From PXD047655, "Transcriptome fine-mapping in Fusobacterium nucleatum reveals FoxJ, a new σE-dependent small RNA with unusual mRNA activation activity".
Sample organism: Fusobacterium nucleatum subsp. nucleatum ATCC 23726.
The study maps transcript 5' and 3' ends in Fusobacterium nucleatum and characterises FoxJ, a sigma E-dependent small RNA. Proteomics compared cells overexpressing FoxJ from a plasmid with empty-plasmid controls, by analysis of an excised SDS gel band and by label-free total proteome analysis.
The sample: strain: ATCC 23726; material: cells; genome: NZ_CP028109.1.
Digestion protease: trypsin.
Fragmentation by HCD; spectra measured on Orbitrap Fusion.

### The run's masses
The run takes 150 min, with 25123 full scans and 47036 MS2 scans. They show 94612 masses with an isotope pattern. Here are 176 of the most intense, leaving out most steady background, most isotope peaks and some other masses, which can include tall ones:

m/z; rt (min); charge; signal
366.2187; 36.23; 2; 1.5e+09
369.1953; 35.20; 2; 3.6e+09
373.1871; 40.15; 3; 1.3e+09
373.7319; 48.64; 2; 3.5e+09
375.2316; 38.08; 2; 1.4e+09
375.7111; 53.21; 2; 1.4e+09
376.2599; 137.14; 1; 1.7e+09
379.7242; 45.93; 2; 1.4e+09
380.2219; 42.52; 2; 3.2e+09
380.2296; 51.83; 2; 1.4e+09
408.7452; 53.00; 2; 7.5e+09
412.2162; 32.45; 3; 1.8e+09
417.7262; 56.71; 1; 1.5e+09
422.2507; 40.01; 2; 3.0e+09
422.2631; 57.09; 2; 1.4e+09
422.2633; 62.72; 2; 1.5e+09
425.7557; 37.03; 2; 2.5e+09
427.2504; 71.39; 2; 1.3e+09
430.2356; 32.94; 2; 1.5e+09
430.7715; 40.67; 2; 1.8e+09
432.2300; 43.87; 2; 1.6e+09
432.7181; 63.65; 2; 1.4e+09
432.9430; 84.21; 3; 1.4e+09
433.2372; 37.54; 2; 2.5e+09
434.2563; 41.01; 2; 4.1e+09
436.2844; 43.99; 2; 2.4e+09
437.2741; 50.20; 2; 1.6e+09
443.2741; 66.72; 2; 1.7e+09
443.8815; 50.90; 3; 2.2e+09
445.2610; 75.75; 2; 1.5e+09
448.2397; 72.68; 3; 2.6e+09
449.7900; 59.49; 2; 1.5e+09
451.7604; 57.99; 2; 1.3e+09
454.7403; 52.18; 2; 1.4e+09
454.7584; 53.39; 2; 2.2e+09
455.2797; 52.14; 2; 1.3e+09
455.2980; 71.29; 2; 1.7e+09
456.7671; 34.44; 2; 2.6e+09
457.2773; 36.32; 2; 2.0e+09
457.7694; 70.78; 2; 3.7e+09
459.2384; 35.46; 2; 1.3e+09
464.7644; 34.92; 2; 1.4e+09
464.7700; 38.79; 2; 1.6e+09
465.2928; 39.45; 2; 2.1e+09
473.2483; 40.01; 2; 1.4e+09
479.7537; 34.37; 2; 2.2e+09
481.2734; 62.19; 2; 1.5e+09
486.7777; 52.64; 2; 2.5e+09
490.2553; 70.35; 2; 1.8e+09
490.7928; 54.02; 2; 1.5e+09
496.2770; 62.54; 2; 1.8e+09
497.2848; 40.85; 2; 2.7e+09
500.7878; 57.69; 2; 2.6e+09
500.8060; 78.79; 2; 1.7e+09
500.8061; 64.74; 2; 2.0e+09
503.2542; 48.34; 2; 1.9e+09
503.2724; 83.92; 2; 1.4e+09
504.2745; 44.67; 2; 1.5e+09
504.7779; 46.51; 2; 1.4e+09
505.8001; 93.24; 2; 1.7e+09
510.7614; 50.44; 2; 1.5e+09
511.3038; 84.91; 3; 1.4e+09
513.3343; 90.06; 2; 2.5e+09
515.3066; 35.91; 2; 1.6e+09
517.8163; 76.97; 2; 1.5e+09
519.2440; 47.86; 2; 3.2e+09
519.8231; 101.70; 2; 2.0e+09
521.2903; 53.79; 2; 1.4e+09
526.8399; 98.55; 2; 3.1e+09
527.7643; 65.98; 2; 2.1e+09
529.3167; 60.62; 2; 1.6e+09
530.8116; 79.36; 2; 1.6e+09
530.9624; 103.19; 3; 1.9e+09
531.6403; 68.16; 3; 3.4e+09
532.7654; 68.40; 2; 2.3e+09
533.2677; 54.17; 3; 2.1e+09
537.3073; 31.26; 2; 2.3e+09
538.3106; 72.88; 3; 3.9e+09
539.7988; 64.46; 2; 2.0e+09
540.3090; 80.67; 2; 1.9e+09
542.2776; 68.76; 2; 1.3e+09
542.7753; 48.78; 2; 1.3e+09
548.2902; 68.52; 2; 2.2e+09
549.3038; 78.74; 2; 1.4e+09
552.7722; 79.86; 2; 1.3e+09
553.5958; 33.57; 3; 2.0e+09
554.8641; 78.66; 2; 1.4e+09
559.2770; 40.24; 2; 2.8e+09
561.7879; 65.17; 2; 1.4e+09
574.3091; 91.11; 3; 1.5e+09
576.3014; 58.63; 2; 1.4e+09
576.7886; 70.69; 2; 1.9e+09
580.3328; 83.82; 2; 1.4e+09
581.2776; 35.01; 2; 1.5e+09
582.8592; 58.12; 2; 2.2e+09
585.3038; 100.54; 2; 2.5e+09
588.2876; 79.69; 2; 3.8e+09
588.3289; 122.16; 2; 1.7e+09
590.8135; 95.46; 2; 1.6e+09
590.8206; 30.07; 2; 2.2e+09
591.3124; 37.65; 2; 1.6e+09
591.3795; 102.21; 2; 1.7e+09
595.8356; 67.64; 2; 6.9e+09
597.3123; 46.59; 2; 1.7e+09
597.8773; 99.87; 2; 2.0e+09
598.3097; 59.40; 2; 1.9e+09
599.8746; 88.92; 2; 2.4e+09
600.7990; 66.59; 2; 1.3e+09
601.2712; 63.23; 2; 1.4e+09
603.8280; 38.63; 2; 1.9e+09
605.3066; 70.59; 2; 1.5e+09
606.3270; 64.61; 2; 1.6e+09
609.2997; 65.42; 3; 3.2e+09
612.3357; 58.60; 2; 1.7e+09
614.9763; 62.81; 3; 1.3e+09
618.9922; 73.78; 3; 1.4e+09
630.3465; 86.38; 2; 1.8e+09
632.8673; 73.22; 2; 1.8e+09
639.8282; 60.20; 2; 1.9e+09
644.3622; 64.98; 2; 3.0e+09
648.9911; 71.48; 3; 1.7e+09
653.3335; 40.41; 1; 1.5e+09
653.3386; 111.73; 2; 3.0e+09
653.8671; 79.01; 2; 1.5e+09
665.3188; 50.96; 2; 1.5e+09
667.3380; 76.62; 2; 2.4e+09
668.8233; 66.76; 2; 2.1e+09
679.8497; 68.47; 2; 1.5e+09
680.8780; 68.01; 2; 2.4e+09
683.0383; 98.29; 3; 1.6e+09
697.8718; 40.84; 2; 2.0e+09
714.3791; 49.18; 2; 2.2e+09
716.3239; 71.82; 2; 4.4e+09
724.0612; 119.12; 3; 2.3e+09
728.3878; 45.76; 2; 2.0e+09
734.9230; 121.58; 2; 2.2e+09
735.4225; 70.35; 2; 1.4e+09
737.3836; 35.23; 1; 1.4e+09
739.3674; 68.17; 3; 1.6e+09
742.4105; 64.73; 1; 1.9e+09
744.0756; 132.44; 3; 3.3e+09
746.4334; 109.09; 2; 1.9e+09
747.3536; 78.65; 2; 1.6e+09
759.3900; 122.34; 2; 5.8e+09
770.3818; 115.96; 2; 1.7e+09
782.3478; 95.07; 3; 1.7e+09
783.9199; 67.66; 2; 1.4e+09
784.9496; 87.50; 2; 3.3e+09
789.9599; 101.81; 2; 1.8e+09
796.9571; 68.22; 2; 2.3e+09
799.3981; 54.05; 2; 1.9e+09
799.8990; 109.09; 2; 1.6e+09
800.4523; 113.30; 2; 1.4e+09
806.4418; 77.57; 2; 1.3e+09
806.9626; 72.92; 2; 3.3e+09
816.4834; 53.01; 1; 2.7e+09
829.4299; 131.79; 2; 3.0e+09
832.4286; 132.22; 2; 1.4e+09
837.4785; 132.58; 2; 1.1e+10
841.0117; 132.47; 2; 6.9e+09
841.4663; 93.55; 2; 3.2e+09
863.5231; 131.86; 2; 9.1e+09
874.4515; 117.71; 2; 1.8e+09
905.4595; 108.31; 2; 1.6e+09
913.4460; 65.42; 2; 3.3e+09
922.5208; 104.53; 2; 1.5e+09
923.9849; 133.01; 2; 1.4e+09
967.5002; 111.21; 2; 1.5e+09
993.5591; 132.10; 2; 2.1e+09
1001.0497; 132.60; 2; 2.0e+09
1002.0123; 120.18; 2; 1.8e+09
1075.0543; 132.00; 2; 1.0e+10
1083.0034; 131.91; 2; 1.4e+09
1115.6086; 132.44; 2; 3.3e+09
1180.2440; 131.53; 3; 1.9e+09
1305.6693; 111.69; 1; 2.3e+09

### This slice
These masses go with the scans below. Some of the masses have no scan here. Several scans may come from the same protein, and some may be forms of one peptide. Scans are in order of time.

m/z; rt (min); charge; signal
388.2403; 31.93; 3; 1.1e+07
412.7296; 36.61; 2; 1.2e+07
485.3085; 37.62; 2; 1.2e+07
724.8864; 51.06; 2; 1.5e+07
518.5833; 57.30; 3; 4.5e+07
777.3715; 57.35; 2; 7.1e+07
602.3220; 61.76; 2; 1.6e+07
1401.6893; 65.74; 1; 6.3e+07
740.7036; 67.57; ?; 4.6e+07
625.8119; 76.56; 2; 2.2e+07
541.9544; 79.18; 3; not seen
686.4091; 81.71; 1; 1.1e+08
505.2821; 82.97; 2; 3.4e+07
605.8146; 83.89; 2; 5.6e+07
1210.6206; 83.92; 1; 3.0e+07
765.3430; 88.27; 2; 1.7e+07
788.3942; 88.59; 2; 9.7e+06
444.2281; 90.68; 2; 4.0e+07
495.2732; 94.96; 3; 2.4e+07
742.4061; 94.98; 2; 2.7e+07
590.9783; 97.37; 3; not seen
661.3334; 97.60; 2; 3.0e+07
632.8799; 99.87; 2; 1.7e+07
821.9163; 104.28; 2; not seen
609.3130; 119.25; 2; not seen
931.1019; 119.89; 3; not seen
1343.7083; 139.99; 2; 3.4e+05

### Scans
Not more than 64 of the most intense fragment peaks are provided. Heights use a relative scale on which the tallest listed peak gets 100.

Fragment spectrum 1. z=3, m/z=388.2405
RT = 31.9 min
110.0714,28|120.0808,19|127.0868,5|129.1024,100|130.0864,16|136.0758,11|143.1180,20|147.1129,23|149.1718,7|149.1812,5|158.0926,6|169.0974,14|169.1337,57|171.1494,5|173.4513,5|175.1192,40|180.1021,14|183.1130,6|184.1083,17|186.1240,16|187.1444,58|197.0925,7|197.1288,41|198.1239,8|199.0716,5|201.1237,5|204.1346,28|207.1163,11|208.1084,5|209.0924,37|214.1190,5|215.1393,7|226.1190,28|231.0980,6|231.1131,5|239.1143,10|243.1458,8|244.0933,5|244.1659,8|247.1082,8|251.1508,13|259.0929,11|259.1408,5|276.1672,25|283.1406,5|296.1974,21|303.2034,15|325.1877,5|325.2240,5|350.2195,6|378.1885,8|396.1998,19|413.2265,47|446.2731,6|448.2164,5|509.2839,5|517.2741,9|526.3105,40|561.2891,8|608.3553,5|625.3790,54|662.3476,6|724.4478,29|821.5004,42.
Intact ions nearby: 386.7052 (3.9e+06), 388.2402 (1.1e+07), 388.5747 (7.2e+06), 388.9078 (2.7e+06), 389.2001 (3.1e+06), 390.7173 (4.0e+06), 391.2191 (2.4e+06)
Candidate: VNKPVVIHTR 0.99
Ions assigned: 175.1192 y1, 276.1672 y2, 413.2265 y3, 207.1163 y3++, 526.3105 y4, 625.3790 y5, 724.4478 y6, 821.5004 y7, 214.1190 b2, 158.0926 y1-NH3, 259.1408 y2-NH3, 396.1998 y3-NH3, 509.2839 y4-NH3, 608.3553 y5-NH3, 197.0925 b2-NH3, 325.1877 b3-NH3, 186.1240 a2, 296.1974 int PVV, 325.2240 int KPV, 350.2195 int VIH, 110.0714 immonium H

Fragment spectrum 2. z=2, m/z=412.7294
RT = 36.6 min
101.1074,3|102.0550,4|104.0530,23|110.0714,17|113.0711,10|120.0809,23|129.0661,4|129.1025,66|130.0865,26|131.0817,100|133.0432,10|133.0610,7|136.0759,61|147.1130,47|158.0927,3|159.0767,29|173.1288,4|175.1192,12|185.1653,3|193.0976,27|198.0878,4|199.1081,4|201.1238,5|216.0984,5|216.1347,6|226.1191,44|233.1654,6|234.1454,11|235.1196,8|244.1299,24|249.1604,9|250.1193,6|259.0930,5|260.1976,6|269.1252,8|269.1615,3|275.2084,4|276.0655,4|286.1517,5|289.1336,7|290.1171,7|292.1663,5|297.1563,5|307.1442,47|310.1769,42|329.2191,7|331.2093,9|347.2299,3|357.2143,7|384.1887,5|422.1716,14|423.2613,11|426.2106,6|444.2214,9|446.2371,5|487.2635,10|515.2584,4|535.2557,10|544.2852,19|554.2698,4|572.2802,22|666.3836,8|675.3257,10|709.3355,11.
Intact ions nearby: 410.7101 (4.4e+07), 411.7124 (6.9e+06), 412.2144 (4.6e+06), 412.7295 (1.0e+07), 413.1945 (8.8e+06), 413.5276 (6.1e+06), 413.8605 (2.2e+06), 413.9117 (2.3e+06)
Candidate: SAGSVIYK 0.99
Ions assigned: 147.1130 y1, 310.1769 y2, 423.2613 y3, 666.3836 y6, 159.0767 b2, 216.0984 b3, 129.1025 y1-H2O, 130.0865 y1-NH3, 292.1663 y2-H2O, 198.0878 b3-H2O, 384.1887 b5-H2O, 131.0817 a2, 226.1191 int GSV-H2O, 244.1299 int GSV, 357.2143 int GSVI, 101.1074 immonium K, 136.0759 immonium Y
Further peaks fit a co-eluting peptide: ERTGAGMLDC[Carbamidomethyl]K/3 at m/z 413.19, with 286.1517 b2, 307.1442 y2, 422.1716 y3, 444.2214 b4, 515.2584 b5, 535.2557 y4, 572.2802 b6

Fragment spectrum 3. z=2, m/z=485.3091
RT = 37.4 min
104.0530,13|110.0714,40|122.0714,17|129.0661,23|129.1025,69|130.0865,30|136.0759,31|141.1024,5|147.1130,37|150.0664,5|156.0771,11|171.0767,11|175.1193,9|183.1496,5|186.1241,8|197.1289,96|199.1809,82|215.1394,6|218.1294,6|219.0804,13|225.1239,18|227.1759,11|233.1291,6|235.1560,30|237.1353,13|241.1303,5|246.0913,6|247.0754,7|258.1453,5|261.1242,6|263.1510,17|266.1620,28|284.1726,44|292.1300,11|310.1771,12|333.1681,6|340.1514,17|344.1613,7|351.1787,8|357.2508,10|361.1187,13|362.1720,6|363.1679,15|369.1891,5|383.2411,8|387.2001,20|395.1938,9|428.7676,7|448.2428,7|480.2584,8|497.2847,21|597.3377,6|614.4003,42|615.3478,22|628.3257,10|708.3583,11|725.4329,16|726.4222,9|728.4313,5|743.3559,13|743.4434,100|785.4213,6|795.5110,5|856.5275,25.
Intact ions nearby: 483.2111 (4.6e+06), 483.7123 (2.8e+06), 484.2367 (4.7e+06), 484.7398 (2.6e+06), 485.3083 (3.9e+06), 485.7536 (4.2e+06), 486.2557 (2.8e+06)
Candidate: LIETRPIK 0.99
Ions assigned: 147.1130 y1, 357.2508 y3, 614.4003 y5, 743.4434 y6, 856.5275 y7, 428.7676 y7++, 227.1759 b2, 129.1025 y1-H2O, 130.0865 y1-NH3, 725.4329 y6-H2O, 726.4222 y6-NH3, 199.1809 a2, 369.1891 int ETR-H2O, 387.2001 int ETR

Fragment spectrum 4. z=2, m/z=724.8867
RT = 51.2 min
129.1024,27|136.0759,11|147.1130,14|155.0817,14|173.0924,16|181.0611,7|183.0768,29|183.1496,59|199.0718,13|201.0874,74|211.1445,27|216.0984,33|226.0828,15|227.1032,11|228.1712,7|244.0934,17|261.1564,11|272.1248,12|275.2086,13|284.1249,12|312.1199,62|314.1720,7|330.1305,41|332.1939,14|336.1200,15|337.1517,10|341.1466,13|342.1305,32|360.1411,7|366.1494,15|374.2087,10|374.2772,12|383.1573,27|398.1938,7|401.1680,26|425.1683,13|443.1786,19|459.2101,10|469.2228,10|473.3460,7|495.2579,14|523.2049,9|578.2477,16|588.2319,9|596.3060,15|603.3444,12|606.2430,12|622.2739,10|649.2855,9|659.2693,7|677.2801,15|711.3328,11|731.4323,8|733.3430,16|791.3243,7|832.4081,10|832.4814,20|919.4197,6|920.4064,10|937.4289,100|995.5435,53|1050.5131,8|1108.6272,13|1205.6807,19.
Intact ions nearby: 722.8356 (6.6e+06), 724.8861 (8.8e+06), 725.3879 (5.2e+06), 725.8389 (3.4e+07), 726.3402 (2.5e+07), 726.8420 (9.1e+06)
Candidate: NEPIYTEEVVKK 0.99
Ions assigned: 147.1130 y1, 275.2086 y2, 374.2772 y3, 473.3460 y4, 731.4323 y6, 832.4814 y7, 995.5435 y8, 1108.6272 y9, 1205.6807 y10, 603.3444 y10++, 244.0934 b2, 341.1466 b3, 129.1024 y1-H2O, 226.0828 b2-H2O, 216.0984 a2, 342.1305 int TEE-H2O, 360.1411 int TEE, 374.2087 int PIY, 459.2101 int TEEV, 523.2049 int YTEE, 733.3430 int PIYTEE, 136.0759 immonium Y
Further peaks fit a co-eluting peptide: EAEAIPEDTYANK/2 at m/z 725.84, with 201.0874 b2, 261.1564 y2, 330.1305 b3, 332.1939 y3, 401.1680 b4, 495.2579 y4, 596.3060 y5, 711.3328 y6, 937.4289 y8, 1050.5131 y9

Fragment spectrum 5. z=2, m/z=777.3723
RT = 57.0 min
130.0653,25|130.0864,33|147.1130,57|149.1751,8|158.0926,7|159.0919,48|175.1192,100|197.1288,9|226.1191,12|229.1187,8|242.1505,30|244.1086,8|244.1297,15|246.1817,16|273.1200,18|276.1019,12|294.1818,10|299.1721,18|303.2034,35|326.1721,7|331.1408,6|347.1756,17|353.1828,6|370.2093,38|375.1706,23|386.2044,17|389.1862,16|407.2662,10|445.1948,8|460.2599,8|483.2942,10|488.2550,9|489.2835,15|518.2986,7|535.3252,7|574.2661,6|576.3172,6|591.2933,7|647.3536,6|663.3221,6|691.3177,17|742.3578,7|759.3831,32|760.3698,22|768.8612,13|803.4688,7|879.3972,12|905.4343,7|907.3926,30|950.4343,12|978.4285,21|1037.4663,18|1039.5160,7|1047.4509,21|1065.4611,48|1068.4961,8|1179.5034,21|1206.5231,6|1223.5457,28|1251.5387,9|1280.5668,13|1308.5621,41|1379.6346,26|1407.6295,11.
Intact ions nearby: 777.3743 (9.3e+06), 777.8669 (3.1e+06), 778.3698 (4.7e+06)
Candidate: RGSFNESEASWGVK 0.99
Ions assigned: 147.1130 y1, 246.1817 y2, 303.2034 y3, 489.2835 y4, 576.3172 y5, 647.3536 y6, 691.3177 b6, 907.3926 b8, 978.4285 b9, 1065.4611 b10, 1251.5387 b11, 1308.5621 b12, 1407.6295 b13, 130.0864 y1-NH3, 1379.6346 y13-H2O, 445.1948 b8-H2O++, 1047.4509 b10-H2O, 663.3221 a6, 879.3972 a8, 950.4343 a9, 1037.4663 a10, 1223.5457 a11, 1280.5668 a12, 768.8612 precursor-NH3++, 244.1086 int WG, 331.1408 int SWG, 159.0919 immonium W

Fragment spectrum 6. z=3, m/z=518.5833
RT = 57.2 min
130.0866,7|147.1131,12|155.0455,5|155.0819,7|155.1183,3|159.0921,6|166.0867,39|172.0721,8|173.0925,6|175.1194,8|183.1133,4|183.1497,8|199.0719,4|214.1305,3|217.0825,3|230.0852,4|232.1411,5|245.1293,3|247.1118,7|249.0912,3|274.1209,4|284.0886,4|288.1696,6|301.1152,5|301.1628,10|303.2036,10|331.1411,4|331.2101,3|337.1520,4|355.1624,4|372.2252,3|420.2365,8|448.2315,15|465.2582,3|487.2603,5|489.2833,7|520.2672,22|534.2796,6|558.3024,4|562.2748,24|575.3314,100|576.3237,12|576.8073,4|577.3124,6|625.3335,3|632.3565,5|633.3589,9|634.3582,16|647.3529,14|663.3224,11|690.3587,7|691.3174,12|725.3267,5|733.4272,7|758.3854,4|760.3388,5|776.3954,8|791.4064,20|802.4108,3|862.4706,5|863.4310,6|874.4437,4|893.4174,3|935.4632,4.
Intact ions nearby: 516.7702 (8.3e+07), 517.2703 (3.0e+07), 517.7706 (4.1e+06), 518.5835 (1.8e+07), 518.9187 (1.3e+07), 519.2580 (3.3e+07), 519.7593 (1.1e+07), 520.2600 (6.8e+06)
The same neutral mass as scan 5, in a different charge state and at about the same time. The peaks in common include scan 5's b6, y1, y3, y4 and y6.
Candidate: RGSFNESEASWGVK 0.99
Ions assigned: 147.1131 y1, 303.2036 y3, 489.2833 y4, 647.3529 y6, 776.3954 y7, 863.4310 y8, 214.1305 b2, 301.1628 b3, 448.2315 b4, 562.2748 b5, 691.3174 b6, 130.0866 y1-NH3, 558.3024 y5-H2O, 758.3854 y7-H2O, 760.3388 b7-H2O, 420.2365 a4, 534.2796 a5, 663.3224 a6, 331.1411 int SWG, 159.0921 immonium W
Further peaks fit a co-eluting peptide: VM[Oxidation]TDPFVGR/2 at m/z 519.26, with 175.1194 y1, 232.1411 y2, 247.1118 b2, 331.2101 y3, 575.3314 y5, 690.3587 y6, 791.4064 y7

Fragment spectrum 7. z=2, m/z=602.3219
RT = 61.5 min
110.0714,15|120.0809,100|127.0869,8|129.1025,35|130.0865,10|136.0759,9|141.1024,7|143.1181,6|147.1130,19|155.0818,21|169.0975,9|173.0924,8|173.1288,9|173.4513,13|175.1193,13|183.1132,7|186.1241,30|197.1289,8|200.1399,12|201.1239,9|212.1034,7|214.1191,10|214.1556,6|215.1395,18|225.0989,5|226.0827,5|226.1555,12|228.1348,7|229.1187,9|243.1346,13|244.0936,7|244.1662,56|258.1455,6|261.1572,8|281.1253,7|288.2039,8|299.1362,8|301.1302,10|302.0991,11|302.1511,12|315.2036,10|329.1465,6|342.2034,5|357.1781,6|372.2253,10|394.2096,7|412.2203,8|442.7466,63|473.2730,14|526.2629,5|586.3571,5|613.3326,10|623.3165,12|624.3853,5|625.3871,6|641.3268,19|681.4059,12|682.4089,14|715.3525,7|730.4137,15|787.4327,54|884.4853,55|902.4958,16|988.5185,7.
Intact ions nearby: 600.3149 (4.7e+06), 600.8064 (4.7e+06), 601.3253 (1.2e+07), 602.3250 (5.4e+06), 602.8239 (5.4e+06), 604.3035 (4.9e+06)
Candidate: ATFPGGSITGAPK 0.99
Ions assigned: 147.1130 y1, 244.1662 y2, 315.2036 y3, 372.2253 y4, 473.2730 y5, 586.3571 y6, 730.4137 y8, 787.4327 y9, 884.4853 y10, 442.7466 y10++, 173.0924 b2, 129.1025 y1-H2O, 130.0865 y1-NH3, 226.1555 y2-H2O, 155.0818 b2-H2O, 302.1511 b3-H2O, 141.1024 int AP-CO, 169.0975 int AP, 173.1288 int SI-CO, 183.1132 int SI-H2O, 197.1289 int IT-H2O, 201.1239 int SI, 212.1034 int PGG, 215.1395 int IT, 258.1455 int GSI, 299.1362 int PGGS, 412.2203 int PGGSI, 120.0809 immonium F

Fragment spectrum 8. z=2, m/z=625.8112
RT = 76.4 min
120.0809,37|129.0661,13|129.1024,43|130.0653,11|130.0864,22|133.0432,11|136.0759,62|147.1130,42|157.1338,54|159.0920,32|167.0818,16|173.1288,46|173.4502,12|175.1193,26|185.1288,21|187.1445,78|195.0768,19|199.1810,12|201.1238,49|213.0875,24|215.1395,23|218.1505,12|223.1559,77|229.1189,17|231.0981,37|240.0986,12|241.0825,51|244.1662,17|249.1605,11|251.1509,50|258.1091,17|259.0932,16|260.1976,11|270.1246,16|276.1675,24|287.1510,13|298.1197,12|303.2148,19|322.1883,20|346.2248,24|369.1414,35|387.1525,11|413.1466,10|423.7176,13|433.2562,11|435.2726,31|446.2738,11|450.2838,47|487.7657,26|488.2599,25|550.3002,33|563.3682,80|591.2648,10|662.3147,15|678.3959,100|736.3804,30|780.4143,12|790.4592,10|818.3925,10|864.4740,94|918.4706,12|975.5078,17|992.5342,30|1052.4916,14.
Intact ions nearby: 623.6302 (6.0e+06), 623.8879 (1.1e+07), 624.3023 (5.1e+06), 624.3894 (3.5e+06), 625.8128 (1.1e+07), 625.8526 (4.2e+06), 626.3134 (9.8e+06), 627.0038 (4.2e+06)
Candidate: EEQWDIFRK 0.99
Ions assigned: 147.1130 y1, 303.2148 y2, 450.2838 y3, 563.3682 y4, 678.3959 y5, 864.4740 y6, 992.5342 y7, 259.0932 b2, 387.1525 b3, 129.1024 y1-H2O, 130.0864 y1-NH3, 433.2562 y3-NH3, 975.5078 y7-NH3, 487.7657 y7-H2O++, 488.2599 y7-NH3++, 241.0825 b2-H2O, 369.1414 b3-H2O, 231.0981 a2, 201.1238 int DI-CO, 229.1189 int DI, 240.0986 int EQ-H2O, 258.1091 int EQ, 120.0809 immonium F, 159.0920 immonium W

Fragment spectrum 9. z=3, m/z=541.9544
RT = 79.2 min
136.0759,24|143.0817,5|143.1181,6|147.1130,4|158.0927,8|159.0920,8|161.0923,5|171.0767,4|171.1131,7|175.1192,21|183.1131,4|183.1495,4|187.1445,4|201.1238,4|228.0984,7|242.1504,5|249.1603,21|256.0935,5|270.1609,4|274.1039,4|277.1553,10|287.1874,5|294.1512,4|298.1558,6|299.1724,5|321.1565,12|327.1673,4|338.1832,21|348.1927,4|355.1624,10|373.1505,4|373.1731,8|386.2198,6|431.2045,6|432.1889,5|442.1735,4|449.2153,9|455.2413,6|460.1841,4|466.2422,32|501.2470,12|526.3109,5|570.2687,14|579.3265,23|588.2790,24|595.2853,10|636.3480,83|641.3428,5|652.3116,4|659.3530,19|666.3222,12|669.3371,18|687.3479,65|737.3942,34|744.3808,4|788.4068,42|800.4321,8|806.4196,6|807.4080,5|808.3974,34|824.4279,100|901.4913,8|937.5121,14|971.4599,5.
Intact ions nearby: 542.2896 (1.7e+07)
Candidate: KWADSVISTGLQYR 0.99
Ions assigned: 175.1192 y1, 338.1832 y2, 466.2422 y3, 579.3265 y4, 636.3480 y5, 737.3942 y6, 824.4279 y7, 937.5121 y8, 158.0927 b2++, 386.2198 b3, 501.2470 b4, 588.2790 b5, 687.3479 b6, 800.4321 b7, 321.1565 y2-NH3, 449.2153 y3-NH3, 806.4196 y7-H2O, 807.4080 y7-NH3, 298.1558 b2-NH3, 570.2687 b5-H2O, 669.3371 b6-H2O, 287.1874 a2, 659.3530 a6, 143.1181 int GL-CO, 171.1131 int GL, 183.1131 int IS-H2O, 201.1238 int IS, 242.1504 int LQ, 256.0935 int ADS-H2O, 274.1039 int ADS, 299.1724 int GLQ, 373.1505 int WAD, 373.1731 int ADSV, 460.1841 int WADS, 136.0759 immonium Y, 159.0920 immonium W

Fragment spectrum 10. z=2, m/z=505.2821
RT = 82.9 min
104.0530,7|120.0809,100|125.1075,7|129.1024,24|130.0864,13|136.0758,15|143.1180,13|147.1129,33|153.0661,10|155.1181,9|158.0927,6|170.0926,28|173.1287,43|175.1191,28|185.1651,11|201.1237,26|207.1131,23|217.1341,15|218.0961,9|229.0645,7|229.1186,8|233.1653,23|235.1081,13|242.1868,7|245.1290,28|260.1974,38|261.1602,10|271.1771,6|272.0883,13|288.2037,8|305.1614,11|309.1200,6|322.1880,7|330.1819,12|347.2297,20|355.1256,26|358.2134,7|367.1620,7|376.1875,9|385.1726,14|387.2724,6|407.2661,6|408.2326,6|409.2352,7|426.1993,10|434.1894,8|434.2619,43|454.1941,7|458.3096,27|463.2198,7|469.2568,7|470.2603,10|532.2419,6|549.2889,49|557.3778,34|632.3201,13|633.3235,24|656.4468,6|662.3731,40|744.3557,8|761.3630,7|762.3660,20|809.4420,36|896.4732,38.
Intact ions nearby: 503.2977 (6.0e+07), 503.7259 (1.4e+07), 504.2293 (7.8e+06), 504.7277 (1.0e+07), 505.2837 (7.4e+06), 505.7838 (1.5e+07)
Candidate: LSFLDSSLK 0.50 / ISFLDSSLK 0.50
Ions assigned under the best match: 147.1129 y1, 260.1974 y2, 347.2297 y3, 434.2619 y4, 549.2889 y5, 662.3731 y6, 809.4420 y7, 896.4732 y8, 201.1237 b2, 129.1024 y1-H2O, 130.0864 y1-NH3, 242.1868 y2-H2O, 330.1819 b3-H2O, 173.1287 a2, 207.1131 int SF-CO, 229.1186 int LD, 233.1653 int FL-CO, 235.1081 int SF, 261.1602 int FL, 376.1875 int FLD, 463.2198 int SFLD, 120.0809 immonium F

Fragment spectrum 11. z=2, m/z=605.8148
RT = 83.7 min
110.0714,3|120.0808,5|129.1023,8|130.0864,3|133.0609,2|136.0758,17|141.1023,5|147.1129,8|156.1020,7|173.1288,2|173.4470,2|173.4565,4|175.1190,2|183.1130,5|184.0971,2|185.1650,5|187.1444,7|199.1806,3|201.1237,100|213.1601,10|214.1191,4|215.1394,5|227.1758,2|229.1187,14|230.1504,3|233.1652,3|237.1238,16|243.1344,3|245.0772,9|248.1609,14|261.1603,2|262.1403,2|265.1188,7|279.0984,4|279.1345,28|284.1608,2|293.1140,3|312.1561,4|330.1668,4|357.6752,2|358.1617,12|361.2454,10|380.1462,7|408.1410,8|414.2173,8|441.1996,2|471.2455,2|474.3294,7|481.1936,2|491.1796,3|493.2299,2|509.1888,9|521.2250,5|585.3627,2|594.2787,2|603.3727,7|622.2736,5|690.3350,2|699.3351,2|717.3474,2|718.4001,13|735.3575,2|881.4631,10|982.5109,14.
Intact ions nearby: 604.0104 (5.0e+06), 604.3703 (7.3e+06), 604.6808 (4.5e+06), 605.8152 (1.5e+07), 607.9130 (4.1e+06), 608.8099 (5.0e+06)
Candidate: DITYDELLTK 0.99
Ions assigned: 147.1129 y1, 248.1609 y2, 361.2454 y3, 474.3294 y4, 603.3727 y5, 718.4001 y6, 881.4631 y7, 982.5109 y8, 229.1187 b2, 330.1668 b3, 493.2299 b4, 129.1023 y1-H2O, 130.0864 y1-NH3, 230.1504 y2-H2O, 585.3627 y5-H2O, 312.1561 b3-H2O, 201.1237 a2, 187.1444 int IT-CO, 199.1806 int LL-CO, 215.1394 int IT, 227.1758 int LL, 237.1238 int TY-CO, 243.1344 int EL, 245.0772 int DE, 265.1188 int TY, 279.0984 int YD, 358.1617 int DEL, 380.1462 int TYD, 408.1410 int YDE, 471.2455 int DELL, 509.1888 int TYDE, 521.2250 int YDEL, 136.0758 immonium Y

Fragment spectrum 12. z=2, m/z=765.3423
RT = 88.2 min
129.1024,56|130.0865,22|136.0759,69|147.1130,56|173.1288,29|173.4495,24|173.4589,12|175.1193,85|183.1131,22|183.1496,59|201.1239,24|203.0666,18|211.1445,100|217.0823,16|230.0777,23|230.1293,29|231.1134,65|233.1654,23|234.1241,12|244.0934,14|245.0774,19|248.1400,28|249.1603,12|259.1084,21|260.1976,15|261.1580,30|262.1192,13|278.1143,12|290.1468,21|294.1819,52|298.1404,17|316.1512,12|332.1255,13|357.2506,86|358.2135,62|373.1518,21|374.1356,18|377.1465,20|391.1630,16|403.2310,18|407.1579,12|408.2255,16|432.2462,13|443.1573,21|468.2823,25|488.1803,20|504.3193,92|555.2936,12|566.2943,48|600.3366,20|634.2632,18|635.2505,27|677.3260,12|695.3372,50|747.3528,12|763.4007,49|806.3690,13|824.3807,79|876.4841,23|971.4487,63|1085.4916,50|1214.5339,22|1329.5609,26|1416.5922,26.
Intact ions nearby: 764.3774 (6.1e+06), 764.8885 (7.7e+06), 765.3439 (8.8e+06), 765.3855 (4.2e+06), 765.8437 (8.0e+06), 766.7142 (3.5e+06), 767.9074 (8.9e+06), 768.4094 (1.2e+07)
Candidate: LSDENFEEYLDR 0.99
Ions assigned: 175.1193 y1, 290.1468 y2, 403.2310 y3, 566.2943 y4, 695.3372 y5, 824.3807 y6, 971.4487 y7, 1085.4916 y8, 1214.5339 y9, 1329.5609 y10, 1416.5922 y11, 201.1239 b2, 316.1512 b3, 677.3260 y5-H2O, 806.3690 y6-H2O, 183.1131 b2-H2O, 298.1404 b3-H2O, 173.1288 a2, 136.0759 immonium Y
Further peaks fit a co-eluting peptide: QFDNFIYNEPIK/2 at m/z 764.38, with 147.1130 y1, 260.1976 y2, 357.2506 y3, 391.1630 b3, 600.3366 y5, 763.4007 y6, 876.4841 y7

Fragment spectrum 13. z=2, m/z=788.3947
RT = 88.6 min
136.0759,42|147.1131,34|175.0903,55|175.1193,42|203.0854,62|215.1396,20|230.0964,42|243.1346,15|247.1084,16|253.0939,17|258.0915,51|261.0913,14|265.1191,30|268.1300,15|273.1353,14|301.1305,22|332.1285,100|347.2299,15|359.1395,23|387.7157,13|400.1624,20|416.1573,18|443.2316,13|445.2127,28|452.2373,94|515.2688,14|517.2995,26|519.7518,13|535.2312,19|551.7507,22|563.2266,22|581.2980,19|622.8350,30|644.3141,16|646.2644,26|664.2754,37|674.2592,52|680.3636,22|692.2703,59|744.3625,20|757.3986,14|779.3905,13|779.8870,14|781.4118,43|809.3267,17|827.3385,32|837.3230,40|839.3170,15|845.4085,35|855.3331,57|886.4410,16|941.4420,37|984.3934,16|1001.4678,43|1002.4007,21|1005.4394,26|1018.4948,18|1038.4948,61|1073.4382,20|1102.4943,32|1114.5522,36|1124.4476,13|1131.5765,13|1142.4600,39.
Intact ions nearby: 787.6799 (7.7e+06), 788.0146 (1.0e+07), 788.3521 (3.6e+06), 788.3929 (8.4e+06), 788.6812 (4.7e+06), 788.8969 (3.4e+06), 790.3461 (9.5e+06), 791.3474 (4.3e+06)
Candidate: AMEIIDELENSRR 0.99
Ions assigned: 175.1193 y1, 387.7157 y6++, 452.2373 y7++, 1018.4948 y8, 1131.5765 y9, 622.8350 y10++, 203.0854 b2, 332.1285 b3, 445.2127 b4, 515.2688 y4-NH3, 644.3141 y5-NH3, 757.3986 y6-NH3, 886.4410 y7-NH3, 443.2316 y7-H2O++, 1001.4678 y8-NH3, 1114.5522 y9-NH3, 744.3625 y12-NH3++, 175.0903 a2, 779.3905 precursor-H2O++, 779.8870 precursor-NH3++

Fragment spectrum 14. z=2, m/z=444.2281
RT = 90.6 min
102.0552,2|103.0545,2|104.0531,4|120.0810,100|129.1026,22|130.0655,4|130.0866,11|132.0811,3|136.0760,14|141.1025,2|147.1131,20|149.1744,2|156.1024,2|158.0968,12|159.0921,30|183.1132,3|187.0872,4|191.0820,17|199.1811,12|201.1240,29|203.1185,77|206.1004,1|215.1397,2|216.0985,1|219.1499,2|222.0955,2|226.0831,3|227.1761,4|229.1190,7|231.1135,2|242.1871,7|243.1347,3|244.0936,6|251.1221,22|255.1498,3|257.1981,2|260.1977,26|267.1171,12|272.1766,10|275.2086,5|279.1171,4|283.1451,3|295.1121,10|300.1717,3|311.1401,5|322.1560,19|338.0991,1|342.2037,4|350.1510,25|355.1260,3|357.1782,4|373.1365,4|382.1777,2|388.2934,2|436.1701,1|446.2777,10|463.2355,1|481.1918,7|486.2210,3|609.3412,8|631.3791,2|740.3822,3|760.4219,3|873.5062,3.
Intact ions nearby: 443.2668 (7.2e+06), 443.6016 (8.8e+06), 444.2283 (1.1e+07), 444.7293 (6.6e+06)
Candidate: no reliable match
Seems to contain ions of: LLDILENELKK/3 at m/z 443.27, with 147.1131 y1, 227.1761 b2, 275.2086 y2, 342.2037 b3, 388.2934 y3, 631.3791 y5, 760.4219 y6, 873.5062 y7

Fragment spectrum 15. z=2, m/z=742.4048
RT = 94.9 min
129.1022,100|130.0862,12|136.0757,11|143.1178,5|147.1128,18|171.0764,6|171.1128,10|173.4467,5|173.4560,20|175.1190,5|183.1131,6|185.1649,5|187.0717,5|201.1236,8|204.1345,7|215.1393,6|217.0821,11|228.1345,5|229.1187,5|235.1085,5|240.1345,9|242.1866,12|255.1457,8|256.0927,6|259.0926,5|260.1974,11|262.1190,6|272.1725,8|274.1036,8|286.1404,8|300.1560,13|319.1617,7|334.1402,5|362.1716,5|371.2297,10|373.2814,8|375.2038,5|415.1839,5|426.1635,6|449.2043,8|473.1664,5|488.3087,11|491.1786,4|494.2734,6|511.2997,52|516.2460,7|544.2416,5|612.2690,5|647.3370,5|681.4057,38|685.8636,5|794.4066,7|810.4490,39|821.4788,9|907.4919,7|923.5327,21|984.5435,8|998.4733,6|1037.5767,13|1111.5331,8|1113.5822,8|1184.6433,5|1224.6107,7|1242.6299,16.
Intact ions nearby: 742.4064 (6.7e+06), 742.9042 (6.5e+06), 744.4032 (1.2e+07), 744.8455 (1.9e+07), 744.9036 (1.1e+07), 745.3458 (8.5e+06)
Candidate: LKEEYSFVDLIK 0.99
Ions assigned: 147.1128 y1, 260.1974 y2, 373.2814 y3, 488.3087 y4, 821.4788 y7, 984.5435 y8, 1113.5822 y9, 1242.6299 y10, 685.8636 y11++, 242.1866 b2, 371.2297 b3, 1111.5331 b9, 1224.6107 b10, 129.1022 y1-H2O, 130.0862 y1-NH3, 362.1716 int FVD, 449.2043 int SFVD, 136.0757 immonium Y

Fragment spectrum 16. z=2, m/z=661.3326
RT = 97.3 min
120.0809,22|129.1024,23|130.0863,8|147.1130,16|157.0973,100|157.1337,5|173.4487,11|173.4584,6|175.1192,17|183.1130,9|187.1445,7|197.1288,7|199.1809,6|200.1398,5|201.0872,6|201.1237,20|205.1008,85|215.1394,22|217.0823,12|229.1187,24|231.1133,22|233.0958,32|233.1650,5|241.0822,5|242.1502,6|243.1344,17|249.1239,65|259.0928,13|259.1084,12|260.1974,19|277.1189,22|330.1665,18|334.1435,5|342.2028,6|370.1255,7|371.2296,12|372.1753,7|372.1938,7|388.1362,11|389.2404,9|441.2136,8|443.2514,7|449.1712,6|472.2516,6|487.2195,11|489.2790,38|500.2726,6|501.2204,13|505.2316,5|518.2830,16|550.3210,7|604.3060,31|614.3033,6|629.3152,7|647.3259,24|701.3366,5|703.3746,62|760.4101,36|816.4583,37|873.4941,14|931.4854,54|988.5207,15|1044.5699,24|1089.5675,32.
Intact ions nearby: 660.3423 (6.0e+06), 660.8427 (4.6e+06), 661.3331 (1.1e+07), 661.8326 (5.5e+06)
Candidate: TMTDIIEEELK 0.99
Ions assigned: 147.1130 y1, 260.1974 y2, 389.2404 y3, 518.2830 y4, 647.3259 y5, 760.4101 y6, 873.4941 y7, 988.5207 y8, 1089.5675 y9, 233.0958 b2, 334.1435 b3, 449.1712 b4, 129.1024 y1-H2O, 130.0863 y1-NH3, 371.2296 y3-H2O, 500.2726 y4-H2O, 629.3152 y5-H2O, 372.1938 y6-NH3++, 205.1008 a2, 330.1665 int TDI, 342.2028 int DII, 370.1255 int EEE-H2O, 372.1753 int IEE, 388.1362 int EEE, 443.2514 int TDII, 501.2204 int IEEE
Further peaks fit a co-eluting peptide: EFLDIVDNSIR/2 at m/z 660.84, with 175.1192 y1, 277.1189 b2, 489.2790 y4, 505.2316 b4, 604.3060 y5, 703.3746 y6, 816.4583 y7, 931.4854 y8, 1044.5699 y9

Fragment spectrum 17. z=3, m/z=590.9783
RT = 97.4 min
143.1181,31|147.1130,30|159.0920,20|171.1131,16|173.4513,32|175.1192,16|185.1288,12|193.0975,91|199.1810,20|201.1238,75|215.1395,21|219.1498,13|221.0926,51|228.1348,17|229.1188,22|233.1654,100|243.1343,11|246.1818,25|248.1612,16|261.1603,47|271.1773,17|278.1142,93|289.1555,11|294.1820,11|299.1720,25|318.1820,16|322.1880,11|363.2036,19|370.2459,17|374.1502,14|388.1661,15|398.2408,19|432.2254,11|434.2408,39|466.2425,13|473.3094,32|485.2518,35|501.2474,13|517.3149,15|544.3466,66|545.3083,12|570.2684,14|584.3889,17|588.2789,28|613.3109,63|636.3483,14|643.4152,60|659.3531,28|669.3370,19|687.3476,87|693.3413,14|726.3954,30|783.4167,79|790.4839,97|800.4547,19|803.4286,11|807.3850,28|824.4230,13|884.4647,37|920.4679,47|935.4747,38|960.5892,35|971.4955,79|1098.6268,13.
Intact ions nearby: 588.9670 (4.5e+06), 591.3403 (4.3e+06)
Against scan 9, the neutral mass is about 147.07 Da heavier. The peaks in common include scan 9's b4, b5 and b6. Shifted by that mass: scan 9's y1 to 322.1880 (y2 here), y2 to 485.2518 (y3 here), y3 to 613.3109 (y4 here), y4 to 726.3954 (y5 here), y5 to 783.4167 (y6 here).
Candidate: KWADSVISTGLQYRF 0.99
Ions assigned: 322.1880 y2, 485.2518 y3, 613.3109 y4, 726.3954 y5, 783.4167 y6, 884.4647 y7, 971.4955 y8, 501.2474 b4, 588.2789 b5, 687.3476 b6, 803.4286 b14++, 570.2684 b5-H2O, 669.3370 b6-H2O, 659.3531 a6, 299.1720 int GLQ, 159.0920 immonium W

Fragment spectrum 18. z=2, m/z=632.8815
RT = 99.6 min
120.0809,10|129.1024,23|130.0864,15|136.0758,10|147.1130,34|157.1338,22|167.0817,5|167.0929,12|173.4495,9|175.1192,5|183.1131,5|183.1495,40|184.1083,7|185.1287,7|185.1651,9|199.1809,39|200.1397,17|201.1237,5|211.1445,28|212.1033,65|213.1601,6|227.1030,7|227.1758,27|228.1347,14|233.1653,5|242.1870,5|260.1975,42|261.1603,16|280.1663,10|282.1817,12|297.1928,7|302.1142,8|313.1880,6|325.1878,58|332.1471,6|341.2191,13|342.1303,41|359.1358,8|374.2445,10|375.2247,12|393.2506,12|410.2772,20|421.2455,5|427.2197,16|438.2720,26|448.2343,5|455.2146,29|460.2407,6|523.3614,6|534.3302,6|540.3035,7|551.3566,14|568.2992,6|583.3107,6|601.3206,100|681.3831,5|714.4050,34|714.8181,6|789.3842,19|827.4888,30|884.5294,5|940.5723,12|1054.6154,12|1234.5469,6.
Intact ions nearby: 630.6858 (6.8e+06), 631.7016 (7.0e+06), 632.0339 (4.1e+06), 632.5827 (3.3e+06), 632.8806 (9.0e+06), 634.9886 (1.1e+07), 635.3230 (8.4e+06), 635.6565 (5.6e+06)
Candidate: LPNILLPEDIK 0.99
Ions assigned: 147.1130 y1, 260.1975 y2, 375.2247 y3, 601.3206 y5, 714.4050 y6, 827.4888 y7, 940.5723 y8, 1054.6154 y9, 211.1445 b2, 325.1878 b3, 438.2720 b4, 551.3566 b5, 129.1024 y1-H2O, 130.0864 y1-NH3, 242.1870 y2-H2O, 583.3107 y5-H2O, 421.2455 b4-NH3, 534.3302 b5-NH3, 183.1495 a2, 297.1928 a3, 410.2772 a4, 523.3614 a5, 184.1083 int PN-CO, 199.1809 int IL-CO, 200.1397 int NI-CO, 212.1033 int PN, 227.1030 int PE, 227.1758 int IL, 228.1347 int NI, 341.2191 int NIL, 342.1303 int PED, 455.2146 int LPED

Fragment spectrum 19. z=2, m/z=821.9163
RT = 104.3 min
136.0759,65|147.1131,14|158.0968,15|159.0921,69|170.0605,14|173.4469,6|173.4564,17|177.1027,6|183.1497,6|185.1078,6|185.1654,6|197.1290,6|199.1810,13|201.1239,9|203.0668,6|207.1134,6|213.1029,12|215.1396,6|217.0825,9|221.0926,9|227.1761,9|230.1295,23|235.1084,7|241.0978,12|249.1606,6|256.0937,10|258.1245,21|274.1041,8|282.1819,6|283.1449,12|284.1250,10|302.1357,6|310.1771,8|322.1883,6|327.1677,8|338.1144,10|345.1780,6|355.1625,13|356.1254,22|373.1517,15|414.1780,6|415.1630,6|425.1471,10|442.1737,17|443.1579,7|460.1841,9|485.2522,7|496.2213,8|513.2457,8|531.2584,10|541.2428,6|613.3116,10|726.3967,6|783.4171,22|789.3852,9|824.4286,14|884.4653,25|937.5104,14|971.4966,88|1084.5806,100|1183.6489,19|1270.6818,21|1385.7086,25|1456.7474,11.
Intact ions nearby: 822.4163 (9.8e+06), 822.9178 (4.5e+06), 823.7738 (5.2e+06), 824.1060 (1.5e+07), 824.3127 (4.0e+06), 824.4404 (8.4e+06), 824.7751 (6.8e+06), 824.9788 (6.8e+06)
Relative to scan 17, the neutral mass is about 128.10 Da lighter. The peaks in common include that scan's y2, y3, y4, y5, y6, y7 and y8. Moved by the same mass: scan 17's b4 to 373.1517 (b3 here), b5 to 460.1841 (b4 here).
Candidate: WADSVISTGLQYRF 0.99
Ions assigned: 322.1883 y2, 485.2522 y3, 613.3116 y4, 726.3967 y5, 783.4171 y6, 884.4653 y7, 971.4966 y8, 1084.5806 y9, 1183.6489 y10, 1270.6818 y11, 1385.7086 y12, 1456.7474 y13, 258.1245 b2, 373.1517 b3, 460.1841 b4, 442.1737 b4-H2O, 541.2428 b5-H2O, 230.1295 a2, 201.1239 int IS, 203.0668 int DS, 256.0937 int ADS-H2O, 274.1041 int ADS, 284.1250 int DSV-H2O, 302.1357 int DSV, 136.0759 immonium Y, 159.0921 immonium W

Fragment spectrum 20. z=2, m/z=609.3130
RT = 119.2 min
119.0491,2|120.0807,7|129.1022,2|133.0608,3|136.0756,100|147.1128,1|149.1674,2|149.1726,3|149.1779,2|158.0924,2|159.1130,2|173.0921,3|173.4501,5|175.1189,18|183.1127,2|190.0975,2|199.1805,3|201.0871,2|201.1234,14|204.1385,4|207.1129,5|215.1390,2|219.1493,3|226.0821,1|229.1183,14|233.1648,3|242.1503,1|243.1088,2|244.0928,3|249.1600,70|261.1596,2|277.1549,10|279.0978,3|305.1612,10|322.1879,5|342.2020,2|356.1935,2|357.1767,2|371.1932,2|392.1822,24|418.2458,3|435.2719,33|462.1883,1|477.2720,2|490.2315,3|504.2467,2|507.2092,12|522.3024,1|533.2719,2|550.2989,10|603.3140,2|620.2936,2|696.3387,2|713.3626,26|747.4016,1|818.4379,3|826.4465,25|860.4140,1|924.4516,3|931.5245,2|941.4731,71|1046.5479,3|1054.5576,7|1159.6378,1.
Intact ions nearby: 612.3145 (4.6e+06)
Candidate: YIDIYDIFR 0.99
Ions assigned: 175.1189 y1, 322.1879 y2, 435.2719 y3, 550.2989 y4, 713.3626 y5, 826.4465 y6, 941.4731 y7, 1054.5576 y8, 277.1549 b2, 392.1822 b3, 158.0924 y1-NH3, 305.1612 y2-NH3, 418.2458 y3-NH3, 533.2719 y4-NH3, 696.3387 y5-NH3, 924.4516 y7-NH3, 249.1600 a2, 201.1234 int ID-CO, 229.1183 int ID, 233.1648 int IF-CO, 261.1596 int IF, 279.0978 int YD, 342.2020 int IDI, 507.2092 int DIYD, 120.0807 immonium F, 136.0756 immonium Y

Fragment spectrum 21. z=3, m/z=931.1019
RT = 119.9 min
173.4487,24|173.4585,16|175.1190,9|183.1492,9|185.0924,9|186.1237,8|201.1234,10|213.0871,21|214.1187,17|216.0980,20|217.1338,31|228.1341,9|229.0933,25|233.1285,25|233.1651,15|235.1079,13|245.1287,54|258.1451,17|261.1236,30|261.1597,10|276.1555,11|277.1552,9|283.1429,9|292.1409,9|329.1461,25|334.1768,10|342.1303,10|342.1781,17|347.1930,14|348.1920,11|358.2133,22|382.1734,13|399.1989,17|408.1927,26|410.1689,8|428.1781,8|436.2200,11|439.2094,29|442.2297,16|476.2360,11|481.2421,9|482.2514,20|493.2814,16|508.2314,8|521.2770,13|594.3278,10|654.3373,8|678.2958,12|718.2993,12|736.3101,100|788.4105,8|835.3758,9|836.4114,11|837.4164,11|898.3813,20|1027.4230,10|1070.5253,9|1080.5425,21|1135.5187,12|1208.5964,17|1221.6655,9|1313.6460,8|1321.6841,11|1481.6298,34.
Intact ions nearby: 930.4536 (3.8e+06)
Candidate: YPFIYAVIGFHPDEIEGYSDEAEK with an M+2 precursor 0.90
Ions assigned: 276.1555 y2, 347.1930 y3, 476.2360 y4, 678.2958 y6, 898.3813 y8, 1027.4230 y9, 1481.6298 y13, 261.1236 b2, 408.1927 b3, 521.2770 b4, 258.1451 y2-H2O, 233.1285 a2, 493.2814 a4, 334.1768 int YAV, 342.1303 int PDE, 348.1920 int IYA, 358.2133 int PFI, 439.2094 int GFHP

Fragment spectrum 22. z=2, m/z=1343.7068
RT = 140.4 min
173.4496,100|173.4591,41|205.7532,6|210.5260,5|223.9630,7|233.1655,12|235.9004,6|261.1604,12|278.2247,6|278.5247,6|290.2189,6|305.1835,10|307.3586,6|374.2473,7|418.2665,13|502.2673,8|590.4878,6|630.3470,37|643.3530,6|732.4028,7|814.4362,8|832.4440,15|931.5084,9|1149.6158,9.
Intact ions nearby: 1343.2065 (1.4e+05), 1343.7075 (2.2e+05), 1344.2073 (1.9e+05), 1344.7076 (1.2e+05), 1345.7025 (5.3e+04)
Candidate: unknown

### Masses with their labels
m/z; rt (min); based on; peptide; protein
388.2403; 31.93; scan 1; VNKPVVIHTR; tatD
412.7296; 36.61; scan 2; SAGSVIYK; MORN repeat protein (D5RAX9)
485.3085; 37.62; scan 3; LIETRPIK; pabB
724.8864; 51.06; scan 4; NEPIYTEEVVKK; tatD
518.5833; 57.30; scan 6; RGSFNESEASWGVK; Serine protease (Q8R6D6)
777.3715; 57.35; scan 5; RGSFNESEASWGVK; Serine protease (Q8R6D6)
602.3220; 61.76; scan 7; ATFPGGSITGAPK; pabB
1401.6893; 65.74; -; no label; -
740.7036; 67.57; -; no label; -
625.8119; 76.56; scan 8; EEQWDIFRK; tatD
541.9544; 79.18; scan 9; KWADSVISTGLQYR; Serine protease (Q8R6D6)
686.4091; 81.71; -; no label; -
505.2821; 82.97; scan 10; LSFLDSSLK (I or L uncertain); pabB
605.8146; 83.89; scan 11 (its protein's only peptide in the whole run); DITYDELLTK; rpoZ (rests on one peptide)
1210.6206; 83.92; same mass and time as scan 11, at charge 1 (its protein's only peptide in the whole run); DITYDELLTK; rpoZ (rests on one peptide)
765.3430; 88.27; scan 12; LSDENFEEYLDR; pabB
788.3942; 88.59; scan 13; AMEIIDELENSRR; pabB
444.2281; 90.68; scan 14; no label; -
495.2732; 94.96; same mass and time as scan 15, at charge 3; LKEEYSFVDLIK; pabB
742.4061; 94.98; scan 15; LKEEYSFVDLIK; pabB
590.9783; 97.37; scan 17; KWADSVISTGLQYRF; Serine protease (Q8R6D6)
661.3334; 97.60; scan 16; TMTDIIEEELK; gpsA
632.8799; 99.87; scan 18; LPNILLPEDIK; gpsA
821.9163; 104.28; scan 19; WADSVISTGLQYRF; Serine protease (Q8R6D6)
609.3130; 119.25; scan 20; YIDIYDIFR; pabB
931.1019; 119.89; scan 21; YPFIYAVIGFHPDEIEGYSDEAEK with an M+2 precursor; tatD
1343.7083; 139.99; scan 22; no label; -

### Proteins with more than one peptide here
- Scans 1, 4, 8 and 21: 4 peptides of Hydrolase, TatD family (tatD, D5RCA4). These scans cover residues 53-76, 105-113, 121-130 and 214-225 of its 252 residues.
- Scans 3, 7, 10, 12, 13, 15 and 20: 7 peptides of Anthranilate synthase component 1 (pabB, D5RFM2). These scans cover residues 11-19, 32-40, 70-81, 265-272, 346-370 and 373-385 of its 450 residues.
- Scans 5, 6, 9, 17 and 19: 4 peptides of Serine protease (FN1950, Q8R6D6). These scans cover residues 809-822 and 916-930 of its 930 residues.
- Scans 16 and 18: 2 peptides of Glycerol-3-phosphate dehydrogenase [NAD(P)+] (gpsA, Q8RF18). These scans cover residues 50-60 and 115-125 of its 335 residues.